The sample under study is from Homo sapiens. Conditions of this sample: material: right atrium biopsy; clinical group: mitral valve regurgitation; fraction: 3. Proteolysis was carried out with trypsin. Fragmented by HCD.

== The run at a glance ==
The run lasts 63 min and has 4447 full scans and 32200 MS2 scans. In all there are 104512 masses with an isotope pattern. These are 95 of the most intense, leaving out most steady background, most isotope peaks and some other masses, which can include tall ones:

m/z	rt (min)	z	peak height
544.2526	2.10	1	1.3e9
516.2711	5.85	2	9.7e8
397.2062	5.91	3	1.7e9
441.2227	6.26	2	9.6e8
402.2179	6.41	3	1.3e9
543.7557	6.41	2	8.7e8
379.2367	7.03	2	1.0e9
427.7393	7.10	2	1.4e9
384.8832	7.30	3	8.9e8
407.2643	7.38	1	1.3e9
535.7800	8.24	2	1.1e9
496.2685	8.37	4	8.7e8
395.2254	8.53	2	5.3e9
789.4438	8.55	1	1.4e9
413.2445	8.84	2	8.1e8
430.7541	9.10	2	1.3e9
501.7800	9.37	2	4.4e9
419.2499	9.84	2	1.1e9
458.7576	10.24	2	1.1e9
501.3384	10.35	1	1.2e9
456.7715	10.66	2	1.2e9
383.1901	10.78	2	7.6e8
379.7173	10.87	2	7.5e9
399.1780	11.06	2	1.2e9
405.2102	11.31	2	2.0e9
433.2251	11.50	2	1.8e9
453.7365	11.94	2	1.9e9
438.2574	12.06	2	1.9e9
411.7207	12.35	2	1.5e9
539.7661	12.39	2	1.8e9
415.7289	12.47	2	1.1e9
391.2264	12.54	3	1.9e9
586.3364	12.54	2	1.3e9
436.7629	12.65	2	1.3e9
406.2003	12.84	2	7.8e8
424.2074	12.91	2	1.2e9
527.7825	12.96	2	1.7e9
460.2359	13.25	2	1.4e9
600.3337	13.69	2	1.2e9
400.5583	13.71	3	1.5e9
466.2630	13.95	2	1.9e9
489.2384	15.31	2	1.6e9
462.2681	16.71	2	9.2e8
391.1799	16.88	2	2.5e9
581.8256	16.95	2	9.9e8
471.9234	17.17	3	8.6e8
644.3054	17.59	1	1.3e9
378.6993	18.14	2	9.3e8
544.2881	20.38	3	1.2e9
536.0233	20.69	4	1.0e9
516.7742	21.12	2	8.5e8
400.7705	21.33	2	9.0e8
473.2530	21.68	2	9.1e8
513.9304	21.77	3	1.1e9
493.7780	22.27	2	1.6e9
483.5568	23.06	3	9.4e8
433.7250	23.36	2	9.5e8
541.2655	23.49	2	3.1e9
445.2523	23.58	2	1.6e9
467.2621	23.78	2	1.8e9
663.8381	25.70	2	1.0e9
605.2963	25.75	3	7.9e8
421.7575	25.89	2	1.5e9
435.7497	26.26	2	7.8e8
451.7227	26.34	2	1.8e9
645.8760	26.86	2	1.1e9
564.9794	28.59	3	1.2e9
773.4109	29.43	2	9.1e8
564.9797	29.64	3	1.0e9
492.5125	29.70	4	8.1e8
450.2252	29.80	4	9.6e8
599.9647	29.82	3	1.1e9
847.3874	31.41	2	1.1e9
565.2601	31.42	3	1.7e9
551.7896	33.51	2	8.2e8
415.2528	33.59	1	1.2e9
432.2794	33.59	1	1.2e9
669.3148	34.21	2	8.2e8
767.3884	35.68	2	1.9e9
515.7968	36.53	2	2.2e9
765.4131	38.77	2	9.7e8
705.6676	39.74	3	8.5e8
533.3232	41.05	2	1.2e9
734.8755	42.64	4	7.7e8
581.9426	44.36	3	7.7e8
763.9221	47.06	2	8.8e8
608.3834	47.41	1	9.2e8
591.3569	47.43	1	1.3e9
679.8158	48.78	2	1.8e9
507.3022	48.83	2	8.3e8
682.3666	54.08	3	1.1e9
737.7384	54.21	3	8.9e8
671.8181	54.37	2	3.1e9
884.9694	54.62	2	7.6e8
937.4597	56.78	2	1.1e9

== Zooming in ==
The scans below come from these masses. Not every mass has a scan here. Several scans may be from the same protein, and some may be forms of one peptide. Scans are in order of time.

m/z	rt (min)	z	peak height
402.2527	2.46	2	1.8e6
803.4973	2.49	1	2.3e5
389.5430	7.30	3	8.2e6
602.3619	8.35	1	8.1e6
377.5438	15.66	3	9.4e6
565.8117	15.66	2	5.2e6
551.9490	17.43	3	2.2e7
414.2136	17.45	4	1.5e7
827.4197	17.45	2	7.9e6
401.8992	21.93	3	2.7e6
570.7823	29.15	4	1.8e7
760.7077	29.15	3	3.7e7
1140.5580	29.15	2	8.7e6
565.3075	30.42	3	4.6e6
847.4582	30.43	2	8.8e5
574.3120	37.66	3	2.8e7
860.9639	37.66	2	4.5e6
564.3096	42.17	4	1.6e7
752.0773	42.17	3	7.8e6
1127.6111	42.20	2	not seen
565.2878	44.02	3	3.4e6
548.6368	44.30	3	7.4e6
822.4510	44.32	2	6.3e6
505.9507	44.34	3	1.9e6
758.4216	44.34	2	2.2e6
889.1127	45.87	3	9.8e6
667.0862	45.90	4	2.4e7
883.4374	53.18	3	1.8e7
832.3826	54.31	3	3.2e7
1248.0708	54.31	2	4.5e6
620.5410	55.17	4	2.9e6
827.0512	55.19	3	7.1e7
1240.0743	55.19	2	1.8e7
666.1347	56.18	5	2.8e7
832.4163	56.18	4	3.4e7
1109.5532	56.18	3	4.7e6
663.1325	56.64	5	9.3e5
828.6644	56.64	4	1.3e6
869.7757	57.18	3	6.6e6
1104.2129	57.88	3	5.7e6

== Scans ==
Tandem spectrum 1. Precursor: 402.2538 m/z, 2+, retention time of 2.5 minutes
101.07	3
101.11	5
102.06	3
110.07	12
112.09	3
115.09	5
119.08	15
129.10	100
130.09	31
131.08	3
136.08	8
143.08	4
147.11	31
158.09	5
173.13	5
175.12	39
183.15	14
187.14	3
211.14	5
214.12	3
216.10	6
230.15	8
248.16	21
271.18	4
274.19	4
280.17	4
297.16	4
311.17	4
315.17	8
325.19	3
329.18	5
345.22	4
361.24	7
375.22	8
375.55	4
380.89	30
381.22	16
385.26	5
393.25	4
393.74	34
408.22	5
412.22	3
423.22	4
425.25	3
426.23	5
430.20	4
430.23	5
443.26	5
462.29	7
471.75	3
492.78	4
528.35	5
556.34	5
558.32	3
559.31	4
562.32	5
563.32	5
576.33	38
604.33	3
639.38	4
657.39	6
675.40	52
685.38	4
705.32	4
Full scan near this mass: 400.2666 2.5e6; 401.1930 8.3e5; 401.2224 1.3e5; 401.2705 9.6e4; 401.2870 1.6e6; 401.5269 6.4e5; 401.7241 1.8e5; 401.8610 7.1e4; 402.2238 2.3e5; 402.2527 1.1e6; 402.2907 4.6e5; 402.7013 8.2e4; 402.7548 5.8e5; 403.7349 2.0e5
Potential peptides:
1. KVNTLTK: firm
Source protein: Myosin-7 (MYH7, P12883) (or a close relative)
Fragment annotation:
147.11 y1
248.16 y2
361.24 y3
462.29 y4
576.33 y5
675.40 y6
443.26 b4
556.34 b5
657.39 b6
129.10 y1-H2O
130.09 y1-NH3
230.15 y2-H2O
558.32 y5-H2O
559.31 y5-NH3
211.14 b2-NH3
325.19 b3-NH3
425.25 b4-H2O
426.23 b4-NH3
639.38 b6-H2O
101.11 a1
528.35 a5
393.74 prec-NH3^2+
214.12 int(VN)
216.10 int(NT)
297.16 int(VNT-H2O)
311.17 int(NTL-H2O)
315.17 int(VNT)
329.18 int(NTL)
430.23 int(NTLT)

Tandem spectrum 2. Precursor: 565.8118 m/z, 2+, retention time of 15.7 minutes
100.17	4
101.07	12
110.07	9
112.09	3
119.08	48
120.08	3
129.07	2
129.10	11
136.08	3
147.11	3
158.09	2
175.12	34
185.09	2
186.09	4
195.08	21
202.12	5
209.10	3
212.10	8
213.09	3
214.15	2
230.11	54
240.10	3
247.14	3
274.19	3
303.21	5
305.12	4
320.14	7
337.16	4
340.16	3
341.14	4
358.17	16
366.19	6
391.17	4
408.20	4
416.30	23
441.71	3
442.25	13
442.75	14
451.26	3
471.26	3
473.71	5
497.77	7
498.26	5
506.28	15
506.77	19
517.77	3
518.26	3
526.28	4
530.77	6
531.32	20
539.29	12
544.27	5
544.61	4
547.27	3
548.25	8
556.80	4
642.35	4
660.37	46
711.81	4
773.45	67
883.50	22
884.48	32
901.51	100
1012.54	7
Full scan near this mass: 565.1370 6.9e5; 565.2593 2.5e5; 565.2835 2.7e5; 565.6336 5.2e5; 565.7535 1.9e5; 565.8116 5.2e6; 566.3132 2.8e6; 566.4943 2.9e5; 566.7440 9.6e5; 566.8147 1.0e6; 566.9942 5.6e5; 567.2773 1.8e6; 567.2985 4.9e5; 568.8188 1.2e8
Potential peptides:
1. TQQLEDLKR: firm
Source protein: Myosin-7 (MYH7, P12883)
Fragment annotation:
175.12 y1
303.21 y2
416.30 y3
531.32 y4
660.37 y5
773.45 y6
901.51 y7
451.26 y7^2+
230.11 b2
358.17 b3
471.26 b4
158.09 y1-NH3
642.35 y5-H2O
883.50 y7-H2O
884.48 y7-NH3
442.25 y7-H2O^2+
442.75 y7-NH3^2+
1012.54 y8-NH3
506.28 y8-H2O^2+
506.77 y8-NH3^2+
212.10 b2-H2O
213.09 b2-NH3
340.16 b3-H2O
341.14 b3-NH3
202.12 a2
556.80 prec-H2O^2+
101.07 immonium Q
112.09 immonium R-NH3

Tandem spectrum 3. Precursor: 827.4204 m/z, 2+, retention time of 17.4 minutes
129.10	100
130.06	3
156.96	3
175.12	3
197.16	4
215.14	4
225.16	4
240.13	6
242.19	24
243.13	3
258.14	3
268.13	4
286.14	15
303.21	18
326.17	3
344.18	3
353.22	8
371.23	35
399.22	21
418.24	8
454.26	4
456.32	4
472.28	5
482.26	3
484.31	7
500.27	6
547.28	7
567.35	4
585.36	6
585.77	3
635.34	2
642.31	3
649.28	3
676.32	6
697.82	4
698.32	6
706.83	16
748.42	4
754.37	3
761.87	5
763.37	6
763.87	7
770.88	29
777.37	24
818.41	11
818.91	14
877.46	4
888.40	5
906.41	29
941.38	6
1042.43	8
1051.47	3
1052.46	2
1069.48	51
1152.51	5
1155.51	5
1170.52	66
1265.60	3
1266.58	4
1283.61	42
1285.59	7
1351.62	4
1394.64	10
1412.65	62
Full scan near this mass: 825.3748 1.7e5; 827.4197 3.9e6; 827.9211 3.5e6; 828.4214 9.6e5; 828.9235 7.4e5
Potential peptides:
1. IKELTYQ(deam)TEEDRK: firm
Source protein: Myosin-7 (MYH7, P12883)
Fragment annotation:
303.21 y2
418.24 y3
547.28 y4
676.32 y5
777.37 y6
906.41 y7
1069.48 y8
1170.52 y9
585.77 y9^2+
1283.61 y10
642.31 y10^2+
1412.65 y11
706.83 y11^2+
770.88 y12^2+
242.19 b2
371.23 b3
484.31 b4
585.36 b5
748.42 b6
877.46 b7
1351.62 b11
754.37 b12^2+
129.10 y1-H2O
888.40 y7-H2O
1051.47 y8-H2O
1052.46 y8-NH3
1152.51 y9-H2O
1265.60 y10-H2O
1266.58 y10-NH3
1394.64 y11-H2O
697.82 y11-H2O^2+
761.87 y12-H2O^2+
225.16 b2-NH3
353.22 b3-H2O
567.35 b5-H2O
456.32 a4
818.41 prec-H2O^2+
818.91 prec-NH3^2+
215.14 int(LT)
240.13 int(KE-H2O)
243.13 int(EL)
258.14 int(KE)
326.17 int(ELT-H2O)
344.18 int(ELT)
472.28 int(KELT)
698.32 y11-H2O^2+ iso1

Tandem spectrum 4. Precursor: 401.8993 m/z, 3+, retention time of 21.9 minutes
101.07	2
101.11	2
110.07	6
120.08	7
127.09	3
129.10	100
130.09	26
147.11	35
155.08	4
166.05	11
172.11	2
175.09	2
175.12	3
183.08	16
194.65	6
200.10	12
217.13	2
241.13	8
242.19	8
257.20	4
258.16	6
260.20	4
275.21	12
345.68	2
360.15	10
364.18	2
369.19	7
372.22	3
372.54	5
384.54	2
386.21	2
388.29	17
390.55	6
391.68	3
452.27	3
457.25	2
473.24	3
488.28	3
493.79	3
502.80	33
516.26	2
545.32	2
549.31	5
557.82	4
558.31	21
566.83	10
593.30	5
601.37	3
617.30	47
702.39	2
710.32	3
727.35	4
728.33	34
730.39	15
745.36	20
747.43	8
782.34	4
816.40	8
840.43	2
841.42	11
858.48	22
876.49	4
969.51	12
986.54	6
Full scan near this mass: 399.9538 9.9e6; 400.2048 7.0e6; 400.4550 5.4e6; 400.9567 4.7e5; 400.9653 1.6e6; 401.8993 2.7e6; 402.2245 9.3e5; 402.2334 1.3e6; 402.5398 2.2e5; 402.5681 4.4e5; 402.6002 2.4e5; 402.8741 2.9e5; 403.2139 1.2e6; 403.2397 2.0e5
Potential peptides:
1. AQTRPFDLKK: firm
Source protein: Myosin-7 (MYH7, P12883)
Fragment annotation:
147.11 y1
275.21 y2
388.29 y3
194.65 y3^2+
747.43 y6
452.27 y7^2+
502.80 y8^2+
566.83 y9^2+
200.10 b2
457.25 b4
816.40 b7
129.10 y1-H2O
130.09 y1-NH3
257.20 y2-H2O
493.79 y8-H2O^2+
557.82 y9-H2O^2+
558.31 y9-NH3^2+
183.08 b2-NH3
172.11 a2
360.15 int(PFD)
386.21 int(QTR)
473.24 int(PFDL)
516.26 int(RPFD)
101.07 immonium Q
101.11 immonium K
120.08 immonium F

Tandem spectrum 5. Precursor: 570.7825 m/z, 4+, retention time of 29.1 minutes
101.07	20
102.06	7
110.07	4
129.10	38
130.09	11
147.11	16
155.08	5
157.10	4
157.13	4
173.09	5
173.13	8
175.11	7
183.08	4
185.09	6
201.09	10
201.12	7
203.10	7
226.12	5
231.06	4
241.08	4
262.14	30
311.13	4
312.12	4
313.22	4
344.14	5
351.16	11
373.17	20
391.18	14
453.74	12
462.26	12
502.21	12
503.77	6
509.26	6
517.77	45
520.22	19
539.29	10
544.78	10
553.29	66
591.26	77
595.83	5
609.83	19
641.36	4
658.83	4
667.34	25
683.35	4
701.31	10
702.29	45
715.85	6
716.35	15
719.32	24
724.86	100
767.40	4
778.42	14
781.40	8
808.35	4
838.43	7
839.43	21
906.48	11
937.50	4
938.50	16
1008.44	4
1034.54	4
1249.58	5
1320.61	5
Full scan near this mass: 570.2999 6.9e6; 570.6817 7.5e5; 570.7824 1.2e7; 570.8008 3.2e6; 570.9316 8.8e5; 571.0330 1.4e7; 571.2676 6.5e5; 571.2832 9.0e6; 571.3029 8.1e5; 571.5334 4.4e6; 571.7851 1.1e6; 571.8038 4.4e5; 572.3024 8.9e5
Potential peptides:
1. KALQEAHQQALDDLQAEEDK: firm
Source protein: Myosin-7 (MYH7, P12883) (or a close relative)
Fragment annotation:
147.11 y1
262.14 y2
391.18 y3
520.22 y4
591.26 y5
719.32 y6
313.22 b3
641.36 b6
778.42 b7
906.48 b8
453.74 b8^2+
1034.54 b9
517.77 b9^2+
553.29 b10^2+
609.83 b11^2+
667.34 b12^2+
724.86 b13^2+
781.40 b14^2+
129.10 y1-H2O
130.09 y1-NH3
373.17 y3-H2O
502.21 y4-H2O
701.31 y6-H2O
702.29 y6-NH3
351.16 y6-H2O^2+
509.26 b9-NH3^2+
544.78 b10-NH3^2+
658.83 b12-NH3^2+
715.85 b13-H2O^2+
716.35 b13-NH3^2+
173.09 int(EA-CO)
183.08 int(EA-H2O)
201.09 int(EA)
231.06 int(DD)
344.14 int(LDD)
101.07 immonium Q
102.06 immonium E
110.07 immonium H

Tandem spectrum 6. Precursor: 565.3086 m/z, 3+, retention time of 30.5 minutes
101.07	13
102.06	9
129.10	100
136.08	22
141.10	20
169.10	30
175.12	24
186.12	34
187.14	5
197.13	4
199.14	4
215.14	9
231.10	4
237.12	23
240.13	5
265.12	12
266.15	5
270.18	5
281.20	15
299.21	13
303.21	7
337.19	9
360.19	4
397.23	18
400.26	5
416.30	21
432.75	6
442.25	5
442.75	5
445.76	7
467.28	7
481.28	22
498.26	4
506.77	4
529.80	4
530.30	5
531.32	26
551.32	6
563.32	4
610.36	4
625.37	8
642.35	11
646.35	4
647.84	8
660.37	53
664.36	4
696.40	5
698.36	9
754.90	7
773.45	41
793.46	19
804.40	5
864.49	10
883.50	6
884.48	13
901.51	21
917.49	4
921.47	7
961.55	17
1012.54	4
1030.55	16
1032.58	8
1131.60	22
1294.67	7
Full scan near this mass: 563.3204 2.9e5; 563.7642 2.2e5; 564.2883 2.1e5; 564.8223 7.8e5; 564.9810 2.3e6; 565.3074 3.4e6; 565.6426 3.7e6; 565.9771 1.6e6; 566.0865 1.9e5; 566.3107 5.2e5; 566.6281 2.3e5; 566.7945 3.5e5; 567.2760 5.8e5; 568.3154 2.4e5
Compared with scan 2, this peptide measures about 563.29 Da heavier. Recurring here: scan 2's y1, y2, y3, y4, y5, y6 and y7. Shifted by that mass: that scan's b3 to 921.47 (b8 here).
Potential peptides:
1. GKLTYTQ(deam)QLEDLKR: firm
Source protein: Myosin-7 (MYH7, P12883)
Fragment annotation:
175.12 y1
303.21 y2
416.30 y3
531.32 y4
660.37 y5
773.45 y6
901.51 y7
1030.55 y8
1131.60 y9
1294.67 y10
647.84 y10^2+
698.36 y11^2+
754.90 y12^2+
186.12 b2
299.21 b3
400.26 b4
563.32 b5
664.36 b6
921.47 b8
642.35 y5-H2O
883.50 y7-H2O
884.48 y7-NH3
442.25 y7-H2O^2+
442.75 y7-NH3^2+
1012.54 y8-H2O
506.77 y8-H2O^2+
169.10 b2-NH3
281.20 b3-H2O
141.10 b3-H2O^2+
646.35 b6-H2O
187.14 int(LT-CO)
197.13 int(LT-H2O)
215.14 int(LT)
231.10 int(TQ(deam))
237.12 int(TY-CO)
265.12 int(TY)
101.07 immonium Q
102.06 immonium E
136.08 immonium Y

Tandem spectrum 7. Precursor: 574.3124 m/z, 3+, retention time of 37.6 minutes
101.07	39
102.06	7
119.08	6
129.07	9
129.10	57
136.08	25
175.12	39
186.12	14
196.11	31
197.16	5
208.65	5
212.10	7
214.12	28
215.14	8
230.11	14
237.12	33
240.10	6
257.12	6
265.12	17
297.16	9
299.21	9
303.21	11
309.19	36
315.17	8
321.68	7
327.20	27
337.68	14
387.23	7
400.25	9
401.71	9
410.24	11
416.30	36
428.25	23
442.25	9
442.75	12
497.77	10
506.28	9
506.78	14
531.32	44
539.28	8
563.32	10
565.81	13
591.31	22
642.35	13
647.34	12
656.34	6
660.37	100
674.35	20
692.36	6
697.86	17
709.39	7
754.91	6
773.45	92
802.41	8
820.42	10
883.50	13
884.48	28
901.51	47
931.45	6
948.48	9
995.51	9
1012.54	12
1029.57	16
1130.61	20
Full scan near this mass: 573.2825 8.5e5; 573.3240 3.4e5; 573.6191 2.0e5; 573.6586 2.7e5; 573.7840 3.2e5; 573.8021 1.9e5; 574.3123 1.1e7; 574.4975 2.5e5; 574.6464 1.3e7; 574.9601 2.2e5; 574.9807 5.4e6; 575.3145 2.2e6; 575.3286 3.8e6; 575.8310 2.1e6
Relative to scan 6, the neutral mass is about 27.01 Da heavier. The peaks in common include scan 6's y1, y2, y3, y4, y5, y6 and y7. Shifted by that mass: that scan's b8 to 948.48.
Potential peptides:
1. (fo)-GKLTYTQQLEDLKR: good
Source protein: Myosin-7 (MYH7, P12883)
Fragment annotation:
175.12 y1
303.21 y2
416.30 y3
208.65 y3^2+
531.32 y4
660.37 y5
773.45 y6
387.23 y6^2+
901.51 y7
1029.57 y8
1130.61 y9
565.81 y9^2+
647.34 y10^2+
697.86 y11^2+
214.12 b2
327.20 b3
428.25 b4
591.31 b5
692.36 b6
820.42 b7
948.48 b8
642.35 y5-H2O
321.68 y5-H2O^2+
883.50 y7-H2O
884.48 y7-NH3
442.25 y7-H2O^2+
442.75 y7-NH3^2+
1012.54 y8-NH3
506.28 y8-H2O^2+
506.78 y8-NH3^2+
196.11 b2-H2O
309.19 b3-H2O
410.24 b4-H2O
674.35 b6-H2O
337.68 b6-H2O^2+
802.41 b7-H2O
401.71 b7-H2O^2+
931.45 b8-NH3
186.12 a2
299.21 a3
400.25 a4
563.32 a5
212.10 int(TQ-H2O)
215.14 int(LT)
230.11 int(TQ)
237.12 int(TY-CO)
257.12 int(QQ)
265.12 int(TY)
101.07 immonium Q
102.06 immonium E
136.08 immonium Y

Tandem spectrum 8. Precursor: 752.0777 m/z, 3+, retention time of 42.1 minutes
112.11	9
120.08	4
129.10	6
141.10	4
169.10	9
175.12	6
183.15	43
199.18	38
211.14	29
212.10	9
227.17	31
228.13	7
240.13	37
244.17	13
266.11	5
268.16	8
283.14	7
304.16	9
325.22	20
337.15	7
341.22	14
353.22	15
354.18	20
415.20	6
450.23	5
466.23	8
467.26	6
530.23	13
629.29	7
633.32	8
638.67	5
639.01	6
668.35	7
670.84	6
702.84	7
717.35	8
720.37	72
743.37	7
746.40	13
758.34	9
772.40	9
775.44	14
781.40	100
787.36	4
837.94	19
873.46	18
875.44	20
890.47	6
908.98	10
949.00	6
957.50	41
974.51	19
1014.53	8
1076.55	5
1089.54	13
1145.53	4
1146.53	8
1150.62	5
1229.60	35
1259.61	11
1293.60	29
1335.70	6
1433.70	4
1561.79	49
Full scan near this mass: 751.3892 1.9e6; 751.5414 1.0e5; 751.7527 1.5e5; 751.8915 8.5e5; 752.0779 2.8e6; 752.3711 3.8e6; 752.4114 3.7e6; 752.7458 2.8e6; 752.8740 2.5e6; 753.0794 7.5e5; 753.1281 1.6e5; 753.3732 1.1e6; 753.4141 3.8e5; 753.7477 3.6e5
Potential peptides:
1. ILNPAAIPEGQFIDSRKGAEK: firm
Source protein: Myosin-7 (MYH7, P12883)
Fragment annotation:
775.44 y7
890.47 y8
1150.62 y10
1335.70 y12
668.35 y12^2+
1561.79 y14
781.40 y14^2+
837.94 y15^2+
873.46 y16^2+
908.98 y17^2+
957.50 y18^2+
638.67 y18^3+
1014.53 y19^2+
227.17 b2
341.22 b3
129.10 y1-H2O
772.40 y14-H2O^2+
949.00 y18-NH3^2+
199.18 a2
746.40 prec-NH3^3+
141.10 int(PA-CO)
169.10 int(PA)
183.15 int(IP-CO)
211.14 int(IP)
212.10 int(NP)
228.13 int(LN)
240.13 int(PAA)
283.14 int(NPA)
353.22 int(PAAI)
354.18 int(NPAA)
120.08 immonium F
639.01 y18^3+ iso1

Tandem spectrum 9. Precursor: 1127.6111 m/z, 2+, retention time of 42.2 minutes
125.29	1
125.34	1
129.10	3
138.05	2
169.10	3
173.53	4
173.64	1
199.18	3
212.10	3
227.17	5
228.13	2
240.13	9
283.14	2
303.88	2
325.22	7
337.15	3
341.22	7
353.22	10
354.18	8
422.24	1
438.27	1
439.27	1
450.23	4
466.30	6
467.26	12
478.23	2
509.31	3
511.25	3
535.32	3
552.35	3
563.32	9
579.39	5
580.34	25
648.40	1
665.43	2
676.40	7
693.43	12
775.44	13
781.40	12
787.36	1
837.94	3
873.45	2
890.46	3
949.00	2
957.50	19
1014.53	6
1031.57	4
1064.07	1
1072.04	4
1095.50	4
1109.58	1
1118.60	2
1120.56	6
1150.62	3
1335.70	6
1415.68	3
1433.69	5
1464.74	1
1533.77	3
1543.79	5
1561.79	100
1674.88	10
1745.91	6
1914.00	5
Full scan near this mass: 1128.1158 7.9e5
Same neutral mass as scan 8, in a different charge state and at about the same time. The peaks in common include that scan's y10, y12, y14, y14^2+, y15^2+, y16^2+, y18^2+ and y19^2+.
Potential peptides:
1. ILNPAAIPEGQFIDSRKGAEK: firm
Source protein: Myosin-7 (MYH7, P12883)
Fragment annotation:
775.44 y7
890.46 y8
1150.62 y10
1335.70 y12
1464.74 y13
1561.79 y14
781.40 y14^2+
1674.88 y15
837.94 y15^2+
1745.91 y16
873.45 y16^2+
1914.00 y18
957.50 y18^2+
1014.53 y19^2+
227.17 b2
341.22 b3
438.27 b4
509.31 b5
580.34 b6
693.43 b7
129.10 y1-H2O
1543.79 y14-H2O
949.00 y18-NH3^2+
563.32 b6-NH3
676.40 b7-NH3
199.18 a2
552.35 a6
665.43 a7
1118.60 prec-H2O^2+
169.10 int(PA)
212.10 int(NP)
228.13 int(LN)
240.13 int(PAA)
283.14 int(NPA)
353.22 int(PAAI)
354.18 int(NPAA)

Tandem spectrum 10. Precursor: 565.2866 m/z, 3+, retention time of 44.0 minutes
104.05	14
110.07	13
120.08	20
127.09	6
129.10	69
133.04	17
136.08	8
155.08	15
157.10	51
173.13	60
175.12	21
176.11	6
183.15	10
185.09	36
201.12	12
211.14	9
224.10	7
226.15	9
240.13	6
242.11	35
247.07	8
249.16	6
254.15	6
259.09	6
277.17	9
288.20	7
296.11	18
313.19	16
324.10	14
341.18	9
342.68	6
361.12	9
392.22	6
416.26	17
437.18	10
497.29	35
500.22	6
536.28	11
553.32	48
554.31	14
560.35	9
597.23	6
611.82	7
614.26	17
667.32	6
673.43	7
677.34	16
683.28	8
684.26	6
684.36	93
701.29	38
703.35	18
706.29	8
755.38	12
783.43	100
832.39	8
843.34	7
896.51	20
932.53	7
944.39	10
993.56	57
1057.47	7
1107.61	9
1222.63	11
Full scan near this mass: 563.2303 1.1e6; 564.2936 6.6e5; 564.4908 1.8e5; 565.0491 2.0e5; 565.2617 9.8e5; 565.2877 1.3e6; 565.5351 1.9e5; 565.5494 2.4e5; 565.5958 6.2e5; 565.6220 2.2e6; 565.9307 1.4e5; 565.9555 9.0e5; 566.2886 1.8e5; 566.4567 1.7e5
Potential peptides:
1. SPGVMDNPLVMHQLR: firm
Source protein: Myosin-7 (MYH7, P12883)
Fragment annotation:
175.12 y1
288.20 y2
416.26 y3
553.32 y4
277.17 y4^2+
684.36 y5
342.68 y5^2+
783.43 y6
392.22 y6^2+
896.51 y7
993.56 y8
497.29 y8^2+
1107.61 y9
554.31 y9^2+
1222.63 y10
611.82 y10^2+
677.34 y11^2+
755.38 y13^2+
536.28 y14^3+
185.09 b2
242.11 b3
341.18 b4
701.29 b7
224.10 b3-H2O
683.28 b7-H2O
684.26 b7-NH3
157.10 a2
313.19 a4
127.09 int(PG-CO)
155.08 int(PG)
183.15 int(PL-CO)
211.14 int(PL)
247.07 int(MD)
254.15 int(PGV)
361.12 int(MDN)
500.22 int(PGVMD)
614.26 int(PGVMDN)
104.05 immonium M
110.07 immonium H

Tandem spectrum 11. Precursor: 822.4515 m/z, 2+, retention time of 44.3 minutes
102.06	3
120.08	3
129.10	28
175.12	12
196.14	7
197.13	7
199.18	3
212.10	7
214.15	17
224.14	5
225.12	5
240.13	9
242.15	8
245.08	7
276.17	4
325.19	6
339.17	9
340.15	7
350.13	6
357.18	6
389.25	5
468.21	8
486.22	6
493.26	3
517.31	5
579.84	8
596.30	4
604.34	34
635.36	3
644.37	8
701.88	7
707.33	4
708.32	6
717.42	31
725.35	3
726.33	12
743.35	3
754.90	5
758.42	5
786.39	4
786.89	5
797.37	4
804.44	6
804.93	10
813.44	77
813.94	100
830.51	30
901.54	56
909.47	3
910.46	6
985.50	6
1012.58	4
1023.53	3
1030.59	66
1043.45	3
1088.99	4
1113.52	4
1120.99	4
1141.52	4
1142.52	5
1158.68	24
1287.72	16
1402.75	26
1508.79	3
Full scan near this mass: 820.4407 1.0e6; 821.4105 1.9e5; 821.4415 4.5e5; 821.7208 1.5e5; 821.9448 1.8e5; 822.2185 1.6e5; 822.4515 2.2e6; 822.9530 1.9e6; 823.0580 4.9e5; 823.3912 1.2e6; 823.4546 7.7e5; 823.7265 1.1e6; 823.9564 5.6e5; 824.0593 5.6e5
Potential peptides:
1. QLDEKEALISQLTR: firm
Source protein: Myosin-7 (MYH7, P12883)
Fragment annotation:
175.12 y1
276.17 y2
389.25 y3
517.31 y4
604.34 y5
717.42 y6
830.51 y7
901.54 y8
1030.59 y9
1158.68 y10
579.84 y10^2+
1287.72 y11
644.37 y11^2+
1402.75 y12
701.88 y12^2+
758.42 y13^2+
242.15 b2
357.18 b3
486.22 b4
743.35 b6
1012.58 y9-H2O
635.36 y11-H2O^2+
224.14 b2-H2O
225.12 b2-NH3
339.17 b3-H2O
340.15 b3-NH3
468.21 b4-H2O
596.30 b5-H2O
725.35 b6-H2O
726.33 b6-NH3
797.37 b7-NH3
909.47 b8-H2O
1023.53 b9-NH3
214.15 a2
813.44 prec-H2O^2+
813.94 prec-NH3^2+
245.08 int(DE)
102.06 immonium E

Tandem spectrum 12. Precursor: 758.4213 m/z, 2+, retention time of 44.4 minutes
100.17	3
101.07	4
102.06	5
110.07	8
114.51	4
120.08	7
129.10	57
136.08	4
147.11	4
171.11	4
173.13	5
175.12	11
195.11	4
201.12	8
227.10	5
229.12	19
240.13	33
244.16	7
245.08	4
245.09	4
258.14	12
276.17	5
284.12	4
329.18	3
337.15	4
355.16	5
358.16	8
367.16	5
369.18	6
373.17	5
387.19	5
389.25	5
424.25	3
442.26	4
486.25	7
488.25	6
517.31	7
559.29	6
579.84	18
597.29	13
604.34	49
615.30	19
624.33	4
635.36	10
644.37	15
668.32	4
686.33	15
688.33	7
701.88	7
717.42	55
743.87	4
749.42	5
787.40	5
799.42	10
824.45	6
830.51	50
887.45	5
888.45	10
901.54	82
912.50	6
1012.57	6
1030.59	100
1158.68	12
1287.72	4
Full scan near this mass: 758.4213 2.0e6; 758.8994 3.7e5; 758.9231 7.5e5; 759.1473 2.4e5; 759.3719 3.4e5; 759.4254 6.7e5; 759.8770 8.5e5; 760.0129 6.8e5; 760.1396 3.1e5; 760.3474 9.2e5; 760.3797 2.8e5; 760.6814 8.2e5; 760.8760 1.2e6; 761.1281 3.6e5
Compared with scan 11, this peptide measures about 128.06 Da lighter. The two peak together, so the shorter may have broken off the longer in the ion source. Recurring here: that scan's y7, y8, y9, y10, y10^2+, y11, y11^2+ and y12^2+. Shifted by that mass: scan 11's b3 to 229.12 (b2 here), b4 to 358.16 (b3 here), b6 to 615.30 (b5 here).
Potential peptides:
1. LDEKEALISQLTR: firm
Source protein: Myosin-7 (MYH7, P12883)
Fragment annotation:
175.12 y1
276.17 y2
389.25 y3
517.31 y4
604.34 y5
717.42 y6
830.51 y7
901.54 y8
1030.59 y9
1158.68 y10
579.84 y10^2+
1287.72 y11
644.37 y11^2+
701.88 y12^2+
229.12 b2
358.16 b3
486.25 b4
615.30 b5
686.33 b6
799.42 b7
912.50 b8
1012.57 y9-H2O
635.36 y11-H2O^2+
597.29 b5-H2O
668.32 b6-H2O
201.12 a2
749.42 prec-H2O^2+
240.13 int(EK-H2O)
245.08 int(DE)
258.14 int(EK)
329.18 int(KEA)
355.16 int(DEK-H2O)
369.18 int(EKE-H2O)
373.17 int(DEK)
387.19 int(EKE)
442.26 int(KEAL)
101.07 immonium Q
102.06 immonium E

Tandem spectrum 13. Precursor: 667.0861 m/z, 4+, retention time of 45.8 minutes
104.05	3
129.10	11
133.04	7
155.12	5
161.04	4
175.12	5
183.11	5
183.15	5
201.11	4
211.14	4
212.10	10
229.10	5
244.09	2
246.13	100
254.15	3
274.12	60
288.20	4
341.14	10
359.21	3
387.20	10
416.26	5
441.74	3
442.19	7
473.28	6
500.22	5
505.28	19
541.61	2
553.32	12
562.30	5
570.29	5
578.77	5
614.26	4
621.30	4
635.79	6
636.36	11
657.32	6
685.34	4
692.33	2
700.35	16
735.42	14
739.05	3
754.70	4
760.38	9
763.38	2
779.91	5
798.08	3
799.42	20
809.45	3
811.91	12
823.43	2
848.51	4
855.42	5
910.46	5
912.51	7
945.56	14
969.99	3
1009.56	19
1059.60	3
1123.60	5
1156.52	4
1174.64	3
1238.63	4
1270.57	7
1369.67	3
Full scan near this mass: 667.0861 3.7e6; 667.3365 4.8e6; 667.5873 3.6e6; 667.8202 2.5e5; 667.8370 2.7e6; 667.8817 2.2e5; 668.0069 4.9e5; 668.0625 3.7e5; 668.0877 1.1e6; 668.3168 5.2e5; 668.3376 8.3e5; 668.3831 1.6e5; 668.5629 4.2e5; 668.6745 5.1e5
Against scan 10, the neutral mass is about 971.48 Da heavier. Shared peaks include scan 10's y1, y2, y3 and y4.
Potential peptides:
1. C(cam)IIPNETKSPGVMDNPLVM(ox)HQLR: firm
Source protein: Myosin-7 (MYH7, P12883)
Fragment annotation:
175.12 y1
288.20 y2
416.26 y3
553.32 y4
700.35 y5
799.42 y6
912.51 y7
1009.56 y8
505.28 y8^2+
1123.60 y9
562.30 y9^2+
1238.63 y10
1369.67 y11
685.34 y11^2+
763.38 y13^2+
811.91 y14^2+
541.61 y14^3+
855.42 y15^2+
969.99 y17^2+
760.38 y20^3+
798.08 y21^3+
274.12 b2
387.20 b3
636.36 y5-CH4SO
735.42 y6-CH4SO
848.51 y7-CH4SO
945.56 y8-CH4SO
473.28 y8-CH4SO^2+
1059.60 y9-CH4SO
1174.64 y10-CH4SO
779.91 y14-CH4SO^2+
823.43 y15-CH4SO^2+
910.46 y16-H2O^2+
133.04 a1
246.13 a2
359.21 a3
183.15 int(IP-CO)
211.14 int(IP)
212.10 int(PN)
244.09 int(NE)
254.15 int(PGV)
341.14 int(PNE)
442.19 int(PNET)
500.22 int(PGVMD)
570.29 int(PNETK)
614.26 int(PGVMDN)
657.32 int(PNETKS)
104.05 immonium M

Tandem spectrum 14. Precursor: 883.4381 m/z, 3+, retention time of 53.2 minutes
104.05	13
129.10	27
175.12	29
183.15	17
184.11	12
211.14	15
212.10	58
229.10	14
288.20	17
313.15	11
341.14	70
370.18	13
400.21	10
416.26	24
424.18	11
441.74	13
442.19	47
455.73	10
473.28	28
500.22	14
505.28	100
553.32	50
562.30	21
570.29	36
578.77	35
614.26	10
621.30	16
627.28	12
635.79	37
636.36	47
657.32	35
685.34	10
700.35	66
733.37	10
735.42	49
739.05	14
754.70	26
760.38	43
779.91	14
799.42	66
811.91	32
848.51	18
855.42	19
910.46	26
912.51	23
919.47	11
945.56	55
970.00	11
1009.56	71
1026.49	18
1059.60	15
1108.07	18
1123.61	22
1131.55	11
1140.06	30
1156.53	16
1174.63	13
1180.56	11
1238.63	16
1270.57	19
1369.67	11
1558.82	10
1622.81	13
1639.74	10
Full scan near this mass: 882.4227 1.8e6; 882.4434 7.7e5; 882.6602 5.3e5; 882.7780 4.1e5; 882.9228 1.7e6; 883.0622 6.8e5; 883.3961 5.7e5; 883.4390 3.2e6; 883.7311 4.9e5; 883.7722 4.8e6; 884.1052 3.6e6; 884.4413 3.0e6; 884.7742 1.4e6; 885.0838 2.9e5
Against scan 13, this peptide measures about 17.02 Da lighter. Recurring here: that scan's y9^2+, y10, y11, y11^2+, y14^2+, y15^2+, y17^2+ and y20^3+. Shifted by that mass: that scan's b3 to 370.18.
Potential peptides:
1. C(pyrocam)IIPNETKSPGVMDNPLVM(ox)HQLR: fair
Source protein: Myosin-7 (MYH7, P12883), if the peptide is right
Fragment annotation:
175.12 y1
288.20 y2
416.26 y3
553.32 y4
700.35 y5
799.42 y6
400.21 y6^2+
912.51 y7
1009.56 y8
505.28 y8^2+
1123.61 y9
562.30 y9^2+
1238.63 y10
1369.67 y11
685.34 y11^2+
1622.81 y14
811.91 y14^2+
855.42 y15^2+
919.47 y16^2+
970.00 y17^2+
1140.06 y20^2+
760.38 y20^3+
370.18 b3
1026.49 b9
1180.56 b11
1639.74 b15
636.36 y5-CH4SO
735.42 y6-CH4SO
848.51 y7-CH4SO
945.56 y8-CH4SO
473.28 y8-CH4SO^2+
1059.60 y9-CH4SO
1174.63 y10-CH4SO
1558.82 y14-CH4SO
779.91 y14-CH4SO^2+
910.46 y16-H2O^2+
1108.07 y20-CH4SO^2+
1131.55 y20-NH3^2+
229.10 a2
183.15 int(IP-CO)
184.11 int(PN-CO)
211.14 int(IP)
212.10 int(PN)
341.14 int(PNE)
442.19 int(PNET)
500.22 int(PGVMD)
570.29 int(PNETK)
614.26 int(PGVMDN)
657.32 int(PNETKS)
104.05 immonium M

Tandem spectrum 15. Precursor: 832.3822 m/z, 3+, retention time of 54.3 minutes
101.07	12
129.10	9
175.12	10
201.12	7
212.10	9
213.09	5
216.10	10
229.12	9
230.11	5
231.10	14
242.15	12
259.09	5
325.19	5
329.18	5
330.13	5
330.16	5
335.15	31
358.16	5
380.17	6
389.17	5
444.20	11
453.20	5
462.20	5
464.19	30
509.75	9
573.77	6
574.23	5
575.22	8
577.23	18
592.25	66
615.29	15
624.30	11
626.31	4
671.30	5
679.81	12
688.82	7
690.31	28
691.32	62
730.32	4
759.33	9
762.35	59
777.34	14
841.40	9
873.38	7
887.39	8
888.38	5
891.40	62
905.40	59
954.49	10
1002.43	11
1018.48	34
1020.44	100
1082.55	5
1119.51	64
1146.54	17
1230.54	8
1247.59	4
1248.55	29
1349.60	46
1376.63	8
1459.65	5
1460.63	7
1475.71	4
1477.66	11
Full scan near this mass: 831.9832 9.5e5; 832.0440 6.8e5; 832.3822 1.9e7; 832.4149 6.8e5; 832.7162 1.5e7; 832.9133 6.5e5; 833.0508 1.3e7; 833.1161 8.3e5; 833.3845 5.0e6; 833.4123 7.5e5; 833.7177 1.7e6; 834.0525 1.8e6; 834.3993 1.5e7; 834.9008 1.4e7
Potential peptides:
1. KM(ox)DADLSQLQTEVEEAVQEC(cam)R: firm
Source protein: Myosin-7 (MYH7, P12883)
Fragment annotation:
175.12 y1
335.15 y2
464.19 y3
592.25 y4
691.32 y5
762.35 y6
891.40 y7
1020.44 y8
1119.51 y9
1248.55 y10
1349.60 y11
1477.66 y12
462.20 b4
577.23 b5
690.31 b6
777.34 b7
389.17 b7^2+
905.40 b8
453.20 b8^2+
1018.48 b9
509.75 b9^2+
1146.54 b10
573.77 b10^2+
1247.59 b11
624.30 b11^2+
1376.63 b12
688.82 b12^2+
1475.71 b13
574.23 y4-H2O
575.22 y4-NH3
873.38 y7-H2O
1002.43 y8-H2O
1459.65 y12-H2O
1460.63 y12-NH3
730.32 y12-H2O^2+
626.31 b6-CH4SO
759.33 b7-H2O
380.17 b7-H2O^2+
841.40 b8-CH4SO
887.39 b8-H2O
888.38 b8-NH3
954.49 b9-CH4SO
1082.55 b10-CH4SO
615.29 b11-H2O^2+
679.81 b12-H2O^2+
201.12 int(LS)
212.10 int(QT-H2O)
213.09 int(TE-H2O)
216.10 int(SQ)
229.12 int(DL)
230.11 int(QT)
231.10 int(TE)
242.15 int(QL)
259.09 int(EE)
329.18 int(LSQ)
330.13 int(EEA)
330.16 int(TEV)
358.16 int(EVE)
101.07 immonium Q

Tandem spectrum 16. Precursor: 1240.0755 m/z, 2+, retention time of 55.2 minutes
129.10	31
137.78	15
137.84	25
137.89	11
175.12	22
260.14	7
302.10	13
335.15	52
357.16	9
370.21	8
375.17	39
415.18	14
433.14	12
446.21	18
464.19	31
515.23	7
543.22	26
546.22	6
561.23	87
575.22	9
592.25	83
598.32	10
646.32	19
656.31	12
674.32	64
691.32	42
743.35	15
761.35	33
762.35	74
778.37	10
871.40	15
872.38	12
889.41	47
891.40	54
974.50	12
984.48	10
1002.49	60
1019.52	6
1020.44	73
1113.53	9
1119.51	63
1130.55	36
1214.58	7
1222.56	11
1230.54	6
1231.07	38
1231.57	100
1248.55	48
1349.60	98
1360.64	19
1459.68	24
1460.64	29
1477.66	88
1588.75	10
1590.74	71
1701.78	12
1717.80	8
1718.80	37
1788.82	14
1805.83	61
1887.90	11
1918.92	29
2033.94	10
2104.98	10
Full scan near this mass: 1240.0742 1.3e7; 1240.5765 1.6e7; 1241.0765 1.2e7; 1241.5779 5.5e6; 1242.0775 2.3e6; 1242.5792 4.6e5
Compared with scan 15, this peptide measures about 15.99 Da lighter. Recurring here: scan 15's y5, y6, y7, y8, y9, y10, y11 and y12. Shifted by that mass: that scan's b4 to 446.21, b5 to 561.23, b6 to 674.32, b7 to 761.35, b8 to 889.41.
Potential peptides:
1. KMDADLSQLQTEVEEAVQEC(cam)R: firm
Source protein: Myosin-7 (MYH7, P12883)
Fragment annotation:
175.12 y1
335.15 y2
464.19 y3
592.25 y4
691.32 y5
762.35 y6
891.40 y7
1020.44 y8
1119.51 y9
1248.55 y10
1349.60 y11
1477.66 y12
1590.74 y13
1718.80 y14
1805.83 y15
1918.92 y16
2033.94 y17
2104.98 y18
260.14 b2
375.17 b3
446.21 b4
561.23 b5
674.32 b6
761.35 b7
889.41 b8
1002.49 b9
1130.55 b10
1360.64 b12
1588.75 b14
1717.80 b15
1788.82 b16
1887.90 b17
575.22 y4-NH3
1230.54 y10-H2O
1460.64 y12-NH3
1701.78 y14-NH3
357.16 b3-H2O
543.22 b5-H2O
656.31 b6-H2O
871.40 b8-H2O
872.38 b8-NH3
984.48 b9-H2O
1113.53 b10-NH3
1214.58 b11-NH3
646.32 a6
974.50 a9
1231.07 prec-H2O^2+
1231.57 prec-NH3^2+
302.10 int(DAD)
370.21 int(QLQ)
415.18 int(DADL)
433.14 int(MDAD)

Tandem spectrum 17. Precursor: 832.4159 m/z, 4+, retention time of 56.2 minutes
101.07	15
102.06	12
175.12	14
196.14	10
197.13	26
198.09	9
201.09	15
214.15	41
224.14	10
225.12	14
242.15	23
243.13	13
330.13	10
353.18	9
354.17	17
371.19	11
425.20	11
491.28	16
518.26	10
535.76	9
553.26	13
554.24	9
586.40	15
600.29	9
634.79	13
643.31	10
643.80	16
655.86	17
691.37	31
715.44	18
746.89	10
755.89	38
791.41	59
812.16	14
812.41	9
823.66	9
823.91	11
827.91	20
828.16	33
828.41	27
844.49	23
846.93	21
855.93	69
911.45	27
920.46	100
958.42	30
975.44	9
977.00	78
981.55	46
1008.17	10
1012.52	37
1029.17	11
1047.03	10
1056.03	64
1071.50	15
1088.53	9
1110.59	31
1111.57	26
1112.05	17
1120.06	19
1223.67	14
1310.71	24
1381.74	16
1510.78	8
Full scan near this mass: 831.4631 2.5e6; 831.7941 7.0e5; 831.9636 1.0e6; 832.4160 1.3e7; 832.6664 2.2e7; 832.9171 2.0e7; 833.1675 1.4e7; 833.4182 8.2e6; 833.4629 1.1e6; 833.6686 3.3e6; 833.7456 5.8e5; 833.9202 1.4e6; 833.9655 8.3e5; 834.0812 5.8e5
Potential peptides:
1. QLEAEKM(ox)ELQSALEEAEASLEHEEGKILR: firm
Source protein: Myosin-7 (MYH7, P12883)
Fragment annotation:
175.12 y1
586.40 y5
715.44 y6
844.49 y7
981.55 y8
491.28 y8^2+
1110.59 y9
1223.67 y10
1310.71 y11
655.86 y11^2+
1381.74 y12
691.37 y12^2+
1510.78 y13
755.89 y13^2+
791.41 y14^2+
855.93 y15^2+
920.46 y16^2+
977.00 y17^2+
1012.52 y18^2+
1056.03 y19^2+
1120.06 y20^2+
1029.17 y27^3+
242.15 b2
371.19 b3
975.44 b8
1088.53 b9
746.89 y13-H2O^2+
846.93 y15-H2O^2+
911.45 y16-H2O^2+
1047.03 y19-H2O^2+
224.14 b2-H2O
225.12 b2-NH3
353.18 b3-H2O
354.17 b3-NH3
425.20 b4-NH3
553.26 b5-H2O
554.24 b5-NH3
958.42 b8-NH3
1071.50 b9-NH3
535.76 b9-H2O^2+
600.29 b10-NH3^2+
643.31 b11-H2O^2+
643.80 b11-NH3^2+
101.07 a1
214.15 a2
827.91 prec-H2O^4+
828.16 prec-NH3^4+
201.09 int(EA)
243.13 int(LE)
330.13 int(EAE)
518.26 int(KM(ox)EL)
102.06 immonium E
828.41 prec-NH3^4+ iso1

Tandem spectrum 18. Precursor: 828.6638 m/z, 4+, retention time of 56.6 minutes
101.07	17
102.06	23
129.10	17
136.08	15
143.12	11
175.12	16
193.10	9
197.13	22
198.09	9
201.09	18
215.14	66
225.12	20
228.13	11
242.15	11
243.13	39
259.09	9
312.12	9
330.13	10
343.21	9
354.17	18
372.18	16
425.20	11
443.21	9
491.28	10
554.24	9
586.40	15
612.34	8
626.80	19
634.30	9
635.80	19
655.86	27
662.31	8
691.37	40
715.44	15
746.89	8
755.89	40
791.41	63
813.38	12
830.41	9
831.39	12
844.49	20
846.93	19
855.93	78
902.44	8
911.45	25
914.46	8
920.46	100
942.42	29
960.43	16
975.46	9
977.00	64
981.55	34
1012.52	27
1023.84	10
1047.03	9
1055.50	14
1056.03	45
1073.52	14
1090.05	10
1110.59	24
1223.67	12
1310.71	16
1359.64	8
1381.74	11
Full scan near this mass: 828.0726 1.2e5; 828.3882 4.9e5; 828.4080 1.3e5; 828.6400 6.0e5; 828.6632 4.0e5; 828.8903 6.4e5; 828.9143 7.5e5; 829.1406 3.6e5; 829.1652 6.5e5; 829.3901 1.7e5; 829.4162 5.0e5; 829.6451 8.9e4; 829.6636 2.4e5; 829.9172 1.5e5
Relative to scan 17, the neutral mass is about 15.01 Da lighter. The peaks in common include that scan's y12^2+, y13^2+, y14^2+, y15^2+, y16^2+, y17^2+, y18^2+ and y19^2+. Moved by the same mass: scan 17's b8 to 960.43, b9 to 1073.52.
Potential peptides:
1. Q(deam)LEAEKMELQSALEEAEASLEHEEGKILR: firm
Source protein: Myosin-7 (MYH7, P12883)
Fragment annotation:
175.12 y1
586.40 y5
715.44 y6
844.49 y7
981.55 y8
491.28 y8^2+
1110.59 y9
1223.67 y10
612.34 y10^2+
1310.71 y11
655.86 y11^2+
1381.74 y12
691.37 y12^2+
755.89 y13^2+
791.41 y14^2+
855.93 y15^2+
920.46 y16^2+
977.00 y17^2+
1012.52 y18^2+
1056.03 y19^2+
1023.84 y27^3+
243.13 b2
372.18 b3
443.21 b4
831.39 b7
960.43 b8
1073.52 b9
1359.64 b12
746.89 y13-H2O^2+
846.93 y15-H2O^2+
911.45 y16-H2O^2+
1047.03 y19-H2O^2+
225.12 b2-H2O
354.17 b3-H2O
425.20 b4-H2O
554.24 b5-H2O
813.38 b7-H2O
942.42 b8-H2O
1055.50 b9-H2O
635.80 b11-H2O^2+
102.06 a1
215.14 a2
201.09 int(EA)
242.15 int(LQ)
259.09 int(EE)
312.12 int(EAE-H2O)
330.13 int(EAE)
101.07 immonium Q

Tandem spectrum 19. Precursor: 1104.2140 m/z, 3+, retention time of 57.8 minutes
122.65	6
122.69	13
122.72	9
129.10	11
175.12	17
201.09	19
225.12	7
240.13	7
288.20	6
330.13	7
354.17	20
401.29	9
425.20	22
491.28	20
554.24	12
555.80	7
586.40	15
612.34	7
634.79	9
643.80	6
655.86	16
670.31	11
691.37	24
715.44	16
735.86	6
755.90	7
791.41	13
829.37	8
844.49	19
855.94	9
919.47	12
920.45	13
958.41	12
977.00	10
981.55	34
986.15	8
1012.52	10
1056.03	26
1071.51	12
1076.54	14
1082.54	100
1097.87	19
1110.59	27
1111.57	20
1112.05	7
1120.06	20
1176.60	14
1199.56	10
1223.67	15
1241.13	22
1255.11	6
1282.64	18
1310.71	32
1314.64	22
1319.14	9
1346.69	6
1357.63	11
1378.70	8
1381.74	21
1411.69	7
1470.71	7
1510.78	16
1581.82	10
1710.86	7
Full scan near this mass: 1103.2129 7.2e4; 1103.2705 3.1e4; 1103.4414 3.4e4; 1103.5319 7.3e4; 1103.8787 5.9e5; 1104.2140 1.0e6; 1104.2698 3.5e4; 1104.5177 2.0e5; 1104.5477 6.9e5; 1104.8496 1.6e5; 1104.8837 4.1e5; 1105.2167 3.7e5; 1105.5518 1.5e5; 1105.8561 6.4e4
Compared with scan 18, this peptide measures about 1.01 Da lighter. Shared peaks include scan 18's y12^2+, y13^2+, y14^2+, y15^2+, y16^2+, y17^2+, y18^2+ and y19^2+.
Potential peptides:
1. QLEAEKMELQSALEEAEASLEHEEGKILR: good
Source protein: Myosin-7 (MYH7, P12883)
Fragment annotation:
175.12 y1
288.20 y2
401.29 y3
586.40 y5
715.44 y6
844.49 y7
981.55 y8
491.28 y8^2+
1110.59 y9
555.80 y9^2+
1223.67 y10
612.34 y10^2+
1310.71 y11
655.86 y11^2+
1381.74 y12
691.37 y12^2+
1510.78 y13
755.90 y13^2+
1581.82 y14
791.41 y14^2+
1710.86 y15
855.94 y15^2+
920.45 y16^2+
977.00 y17^2+
1012.52 y18^2+
1056.03 y19^2+
1120.06 y20^2+
1176.60 y21^2+
1241.13 y22^2+
225.12 b2-NH3
354.17 b3-NH3
425.20 b4-NH3
554.24 b5-NH3
201.09 int(EA)
330.13 int(EAE)

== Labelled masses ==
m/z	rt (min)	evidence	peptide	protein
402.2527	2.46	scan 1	KVNTLTK	MYH7 (or a close relative)
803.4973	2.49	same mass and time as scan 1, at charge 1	KVNTLTK	MYH7 (or a close relative)
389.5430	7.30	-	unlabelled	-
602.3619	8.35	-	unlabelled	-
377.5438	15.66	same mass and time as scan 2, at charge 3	TQQLEDLKR	MYH7
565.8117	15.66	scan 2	TQQLEDLKR	MYH7
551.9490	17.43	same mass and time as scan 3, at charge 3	IKELTYQ(deam)TEEDRK	MYH7
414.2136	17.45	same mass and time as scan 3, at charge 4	IKELTYQ(deam)TEEDRK	MYH7
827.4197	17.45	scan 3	IKELTYQ(deam)TEEDRK	MYH7
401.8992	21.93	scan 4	AQTRPFDLKK	MYH7
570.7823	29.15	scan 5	KALQEAHQQALDDLQAEEDK	MYH7 (or a close relative)
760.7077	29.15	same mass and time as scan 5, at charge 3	KALQEAHQQALDDLQAEEDK	MYH7 (or a close relative)
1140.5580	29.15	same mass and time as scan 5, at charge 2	KALQEAHQQALDDLQAEEDK	MYH7 (or a close relative)
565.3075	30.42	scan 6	GKLTYTQ(deam)QLEDLKR	MYH7
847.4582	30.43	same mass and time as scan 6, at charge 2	GKLTYTQ(deam)QLEDLKR	MYH7
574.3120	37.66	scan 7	(fo)-GKLTYTQQLEDLKR	MYH7
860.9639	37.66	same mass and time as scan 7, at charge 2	(fo)-GKLTYTQQLEDLKR	MYH7
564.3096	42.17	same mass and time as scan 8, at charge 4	ILNPAAIPEGQFIDSRKGAEK	MYH7
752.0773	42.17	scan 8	ILNPAAIPEGQFIDSRKGAEK	MYH7
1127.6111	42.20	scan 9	ILNPAAIPEGQFIDSRKGAEK	MYH7
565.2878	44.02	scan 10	SPGVMDNPLVMHQLR	MYH7
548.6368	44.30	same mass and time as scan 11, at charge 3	QLDEKEALISQLTR	MYH7
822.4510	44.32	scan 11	QLDEKEALISQLTR	MYH7
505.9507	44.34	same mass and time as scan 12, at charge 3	LDEKEALISQLTR	MYH7
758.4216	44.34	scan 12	LDEKEALISQLTR	MYH7
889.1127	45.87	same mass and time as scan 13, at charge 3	C(cam)IIPNETKSPGVMDNPLVM(ox)HQLR	MYH7
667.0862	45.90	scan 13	C(cam)IIPNETKSPGVMDNPLVM(ox)HQLR	MYH7
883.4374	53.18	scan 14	C(pyrocam)IIPNETKSPGVMDNPLVM(ox)HQLR (uncertain)	MYH7, if the peptide is right
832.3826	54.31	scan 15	KM(ox)DADLSQLQTEVEEAVQEC(cam)R	MYH7
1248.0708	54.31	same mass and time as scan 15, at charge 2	KM(ox)DADLSQLQTEVEEAVQEC(cam)R	MYH7
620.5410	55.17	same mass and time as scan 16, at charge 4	KMDADLSQLQTEVEEAVQEC(cam)R	MYH7
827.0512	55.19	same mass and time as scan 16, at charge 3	KMDADLSQLQTEVEEAVQEC(cam)R	MYH7
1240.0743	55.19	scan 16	KMDADLSQLQTEVEEAVQEC(cam)R	MYH7
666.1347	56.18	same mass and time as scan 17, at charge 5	QLEAEKM(ox)ELQSALEEAEASLEHEEGKILR	MYH7
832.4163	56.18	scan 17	QLEAEKM(ox)ELQSALEEAEASLEHEEGKILR	MYH7
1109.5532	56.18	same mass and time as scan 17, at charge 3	QLEAEKM(ox)ELQSALEEAEASLEHEEGKILR	MYH7
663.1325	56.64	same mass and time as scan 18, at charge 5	Q(deam)LEAEKMELQSALEEAEASLEHEEGKILR	MYH7
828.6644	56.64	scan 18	Q(deam)LEAEKMELQSALEEAEASLEHEEGKILR	MYH7
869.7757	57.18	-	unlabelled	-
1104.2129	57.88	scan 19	QLEAEKMELQSALEEAEASLEHEEGKILR	MYH7

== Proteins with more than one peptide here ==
- Scans 1, 2, 3, 4, 5, 6, 7, 8, 9, 10, 11, 12, 13, 15, 16, 17, 18 and 19: 13 peptides of Myosin-7 (MYH7, P12883). These scans cover residues 26-35, 672-694, 724-744, 997-1022, 1290-1317, 1532-1560, 1729-1749 and 1847-1859 of its 1935 residues. 2 of the peptides could also come from a close relative. Scan 14 may belong here too.